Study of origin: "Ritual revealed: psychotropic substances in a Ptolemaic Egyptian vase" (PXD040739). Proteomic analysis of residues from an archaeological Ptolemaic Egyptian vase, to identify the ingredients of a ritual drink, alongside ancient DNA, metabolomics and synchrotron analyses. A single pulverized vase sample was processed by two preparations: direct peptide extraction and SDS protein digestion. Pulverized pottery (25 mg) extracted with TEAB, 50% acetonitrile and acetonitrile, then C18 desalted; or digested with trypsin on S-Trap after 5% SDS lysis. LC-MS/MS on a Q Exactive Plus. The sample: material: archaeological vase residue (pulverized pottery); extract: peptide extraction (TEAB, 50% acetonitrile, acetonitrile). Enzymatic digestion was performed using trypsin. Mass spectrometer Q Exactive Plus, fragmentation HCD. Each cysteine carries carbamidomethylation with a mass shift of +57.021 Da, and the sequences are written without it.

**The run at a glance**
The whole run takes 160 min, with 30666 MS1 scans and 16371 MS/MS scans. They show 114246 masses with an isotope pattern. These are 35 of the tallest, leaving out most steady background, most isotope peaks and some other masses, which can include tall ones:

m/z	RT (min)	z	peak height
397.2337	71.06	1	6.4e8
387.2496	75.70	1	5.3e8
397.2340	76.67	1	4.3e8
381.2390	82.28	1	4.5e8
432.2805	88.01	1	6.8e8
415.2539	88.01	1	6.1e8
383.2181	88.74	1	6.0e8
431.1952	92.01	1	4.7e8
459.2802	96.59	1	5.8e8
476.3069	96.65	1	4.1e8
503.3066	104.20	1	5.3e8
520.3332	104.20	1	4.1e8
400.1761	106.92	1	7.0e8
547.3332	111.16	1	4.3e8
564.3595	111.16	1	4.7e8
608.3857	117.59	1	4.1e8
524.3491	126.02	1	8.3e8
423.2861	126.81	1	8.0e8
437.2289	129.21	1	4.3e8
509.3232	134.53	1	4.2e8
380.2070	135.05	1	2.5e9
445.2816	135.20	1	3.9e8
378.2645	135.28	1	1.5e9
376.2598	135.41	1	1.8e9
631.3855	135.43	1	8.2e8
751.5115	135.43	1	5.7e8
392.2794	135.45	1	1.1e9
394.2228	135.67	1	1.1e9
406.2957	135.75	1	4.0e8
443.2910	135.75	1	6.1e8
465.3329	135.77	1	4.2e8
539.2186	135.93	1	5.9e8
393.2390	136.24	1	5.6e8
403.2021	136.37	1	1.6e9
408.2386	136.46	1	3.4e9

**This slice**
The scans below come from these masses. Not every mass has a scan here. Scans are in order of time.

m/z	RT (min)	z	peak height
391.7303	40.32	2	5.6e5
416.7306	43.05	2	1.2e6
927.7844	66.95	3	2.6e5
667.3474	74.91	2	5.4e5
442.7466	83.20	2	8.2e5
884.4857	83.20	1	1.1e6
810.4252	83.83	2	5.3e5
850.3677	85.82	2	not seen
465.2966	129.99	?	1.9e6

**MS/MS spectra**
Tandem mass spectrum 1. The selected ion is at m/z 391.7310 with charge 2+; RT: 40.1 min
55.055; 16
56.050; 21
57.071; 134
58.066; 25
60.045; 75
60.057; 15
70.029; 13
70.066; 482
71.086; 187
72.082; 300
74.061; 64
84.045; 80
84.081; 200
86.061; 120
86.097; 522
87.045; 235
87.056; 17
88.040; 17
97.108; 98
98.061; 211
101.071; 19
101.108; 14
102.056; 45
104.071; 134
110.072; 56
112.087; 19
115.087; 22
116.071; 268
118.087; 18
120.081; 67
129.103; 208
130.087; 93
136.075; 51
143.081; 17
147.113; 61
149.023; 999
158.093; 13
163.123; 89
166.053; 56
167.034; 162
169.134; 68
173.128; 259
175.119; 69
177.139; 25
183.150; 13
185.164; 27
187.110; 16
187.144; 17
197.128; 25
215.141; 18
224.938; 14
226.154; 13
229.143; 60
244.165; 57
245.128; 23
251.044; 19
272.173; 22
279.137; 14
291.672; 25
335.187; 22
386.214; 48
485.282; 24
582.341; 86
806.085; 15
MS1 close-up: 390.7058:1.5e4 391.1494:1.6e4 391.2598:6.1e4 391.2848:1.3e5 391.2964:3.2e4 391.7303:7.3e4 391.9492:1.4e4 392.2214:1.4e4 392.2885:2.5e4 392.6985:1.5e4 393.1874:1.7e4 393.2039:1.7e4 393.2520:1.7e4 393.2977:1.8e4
Assignments:
175.119	y1 +R
272.173	y2 +P
386.214	y3 +N
485.282	y4 +V
582.341	y5 +P
291.672	y5 2+
158.093	y1-NH3
60.045	a1
173.128	a2
70.066	immonium P
72.082	immonium V
86.097	immonium L/I
87.056	immonium N
112.087	immonium R-NH3
Peptide: SIPVNPR
How sure: fair

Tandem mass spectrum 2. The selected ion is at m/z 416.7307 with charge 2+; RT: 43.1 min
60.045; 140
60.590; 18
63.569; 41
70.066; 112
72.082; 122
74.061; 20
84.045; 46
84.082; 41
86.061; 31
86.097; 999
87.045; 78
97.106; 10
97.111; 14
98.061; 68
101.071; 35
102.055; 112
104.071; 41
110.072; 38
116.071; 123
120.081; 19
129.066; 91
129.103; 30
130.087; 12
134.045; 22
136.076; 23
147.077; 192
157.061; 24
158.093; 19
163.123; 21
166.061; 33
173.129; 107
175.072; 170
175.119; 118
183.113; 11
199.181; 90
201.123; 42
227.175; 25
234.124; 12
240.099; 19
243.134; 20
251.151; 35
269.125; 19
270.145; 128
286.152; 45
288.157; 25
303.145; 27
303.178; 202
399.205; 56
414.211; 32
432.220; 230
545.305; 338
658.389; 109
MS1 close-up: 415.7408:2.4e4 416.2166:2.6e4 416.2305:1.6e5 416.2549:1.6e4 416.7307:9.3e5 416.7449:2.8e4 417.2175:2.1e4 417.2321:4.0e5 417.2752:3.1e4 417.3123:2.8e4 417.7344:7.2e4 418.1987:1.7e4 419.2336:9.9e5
Assignments:
175.119	y1 +R
303.178	y2 +Q
432.220	y3 +E
545.305	y4 +L
658.389	y5 +I
175.072	b2 +SS
288.157	b3 +I
158.093	y1-NH3
286.152	y2-NH3
414.211	y3-H2O
157.061	b2-H2O
270.145	b3-H2O
60.045	a1
147.077	a2
173.129	int. SI-CO
183.113	int. SI-H2O
199.181	int. IL-CO
201.123	int. SI
227.175	int. IL
243.134	int. LE
84.045	immonium E-H2O
86.097	immonium L/I
101.071	immonium Q
102.055	immonium E
Peptide: SSILEQR
How sure: tentative
Other possibilities: SSLLEQR (tentative)
The sequence fits with Ile and with Leu.

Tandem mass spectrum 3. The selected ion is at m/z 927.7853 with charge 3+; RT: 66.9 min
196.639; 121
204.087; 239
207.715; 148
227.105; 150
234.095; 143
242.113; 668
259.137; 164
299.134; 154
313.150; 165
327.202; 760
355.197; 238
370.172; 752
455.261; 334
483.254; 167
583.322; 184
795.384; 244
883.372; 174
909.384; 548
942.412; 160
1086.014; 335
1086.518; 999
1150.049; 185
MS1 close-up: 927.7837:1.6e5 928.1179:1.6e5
Assignments: none made
Peptide: unknown

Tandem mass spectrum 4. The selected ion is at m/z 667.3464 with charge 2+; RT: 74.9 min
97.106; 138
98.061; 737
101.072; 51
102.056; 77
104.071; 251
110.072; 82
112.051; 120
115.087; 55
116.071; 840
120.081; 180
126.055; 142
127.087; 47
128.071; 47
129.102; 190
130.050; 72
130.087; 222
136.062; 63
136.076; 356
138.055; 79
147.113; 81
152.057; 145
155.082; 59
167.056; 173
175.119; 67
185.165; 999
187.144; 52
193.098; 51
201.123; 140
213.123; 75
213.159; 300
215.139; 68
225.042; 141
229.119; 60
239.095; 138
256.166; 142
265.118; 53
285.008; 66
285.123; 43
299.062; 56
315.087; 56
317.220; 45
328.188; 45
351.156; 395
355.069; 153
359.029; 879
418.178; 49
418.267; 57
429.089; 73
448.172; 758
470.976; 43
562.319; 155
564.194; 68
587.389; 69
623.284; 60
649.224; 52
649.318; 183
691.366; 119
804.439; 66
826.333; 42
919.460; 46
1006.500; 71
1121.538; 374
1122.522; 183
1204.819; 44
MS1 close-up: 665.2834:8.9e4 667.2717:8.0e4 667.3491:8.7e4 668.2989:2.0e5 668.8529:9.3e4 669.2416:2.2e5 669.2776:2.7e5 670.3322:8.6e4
Assignments:
147.113	y1 +K
317.220	y3 +GL
418.267	y4 +T
562.319	y6 +GS
691.366	y7 +E
804.439	y8 +L
919.460	y9 +D
1006.500	y10 +S
1121.538	y11 +D
213.159	b2 +VI
328.188	b3 +D
129.102	y1-H2O
130.087	y1-NH3
185.165	a2
102.056	immonium E
Peptide: VIDSDLEGSTGLK
How sure: firm

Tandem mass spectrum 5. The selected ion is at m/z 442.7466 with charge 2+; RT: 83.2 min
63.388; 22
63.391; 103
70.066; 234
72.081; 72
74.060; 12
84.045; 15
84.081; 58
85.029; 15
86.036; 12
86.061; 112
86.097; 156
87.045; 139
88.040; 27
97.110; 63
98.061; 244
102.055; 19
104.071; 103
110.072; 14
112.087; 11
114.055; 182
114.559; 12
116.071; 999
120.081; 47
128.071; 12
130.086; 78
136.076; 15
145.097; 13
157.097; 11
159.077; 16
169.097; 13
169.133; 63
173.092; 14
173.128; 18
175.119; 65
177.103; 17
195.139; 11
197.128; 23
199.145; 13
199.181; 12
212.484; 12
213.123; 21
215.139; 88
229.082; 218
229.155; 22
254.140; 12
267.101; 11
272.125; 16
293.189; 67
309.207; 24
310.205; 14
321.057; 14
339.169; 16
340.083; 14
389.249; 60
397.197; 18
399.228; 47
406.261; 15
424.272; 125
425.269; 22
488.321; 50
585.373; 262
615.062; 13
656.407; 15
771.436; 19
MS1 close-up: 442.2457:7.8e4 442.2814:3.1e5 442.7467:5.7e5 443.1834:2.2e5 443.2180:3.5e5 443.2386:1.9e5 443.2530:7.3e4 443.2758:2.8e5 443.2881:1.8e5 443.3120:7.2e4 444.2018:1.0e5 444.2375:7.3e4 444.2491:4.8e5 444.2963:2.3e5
Assignments:
175.119	y1 +R
389.249	y3 +TL
488.321	y4 +V
585.373	y5 +P
293.189	y5 2+
656.407	y6 +A
771.436	y7 +D
114.055	b1 +(+42.01)-A
229.082	b2 +D
86.061	a1
272.125	a3
70.066	immonium P
72.081	immonium V
74.060	immonium T
86.097	immonium L/I
88.040	immonium D
112.087	immonium R-NH3
Peptide: (+42.01)-ADAPVTLR
How sure: firm

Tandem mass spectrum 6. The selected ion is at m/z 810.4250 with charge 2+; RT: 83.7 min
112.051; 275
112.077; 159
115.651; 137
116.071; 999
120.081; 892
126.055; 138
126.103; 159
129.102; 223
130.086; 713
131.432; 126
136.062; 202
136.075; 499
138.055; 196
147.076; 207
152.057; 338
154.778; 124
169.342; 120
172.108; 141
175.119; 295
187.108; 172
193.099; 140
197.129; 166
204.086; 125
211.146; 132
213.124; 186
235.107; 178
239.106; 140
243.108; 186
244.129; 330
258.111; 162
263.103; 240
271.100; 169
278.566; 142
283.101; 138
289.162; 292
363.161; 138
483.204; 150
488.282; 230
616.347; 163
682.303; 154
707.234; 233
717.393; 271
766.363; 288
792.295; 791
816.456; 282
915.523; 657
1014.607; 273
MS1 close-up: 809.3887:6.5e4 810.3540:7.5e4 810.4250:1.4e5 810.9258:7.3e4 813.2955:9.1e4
Assignments:
488.282	y6
616.347	y8 +GA
717.393	y9 +T
816.456	y10 +V
915.523	y11 +V
1014.607	y12 +V
263.103	b2 +FD
129.102	y1-H2O
130.086	y1-NH3
187.108	y2-NH3
235.107	a2
243.108	int. GAGG
120.081	immonium F
Peptide: FDNQTVVVTGAGGGLGK
How sure: good

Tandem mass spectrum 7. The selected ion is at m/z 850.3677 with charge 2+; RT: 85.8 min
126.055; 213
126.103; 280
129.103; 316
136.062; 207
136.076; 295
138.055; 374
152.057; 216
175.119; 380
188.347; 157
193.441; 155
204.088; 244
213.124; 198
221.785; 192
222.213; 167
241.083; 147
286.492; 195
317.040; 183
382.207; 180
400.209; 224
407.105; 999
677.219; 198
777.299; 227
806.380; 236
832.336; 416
Assignments: none made
Peptide: no reliable match

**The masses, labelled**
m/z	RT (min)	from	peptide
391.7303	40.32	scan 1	SIPVNPR (uncertain)
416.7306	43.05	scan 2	SSILEQR (I or L uncertain)
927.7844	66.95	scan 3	unassigned
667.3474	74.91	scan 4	VIDSDLEGSTGLK
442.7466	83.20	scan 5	(+42.01)-ADAPVTLR
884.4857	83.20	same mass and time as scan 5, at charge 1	(+42.01)-ADAPVTLR
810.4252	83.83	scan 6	FDNQTVVVTGAGGGLGK
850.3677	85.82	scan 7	unassigned
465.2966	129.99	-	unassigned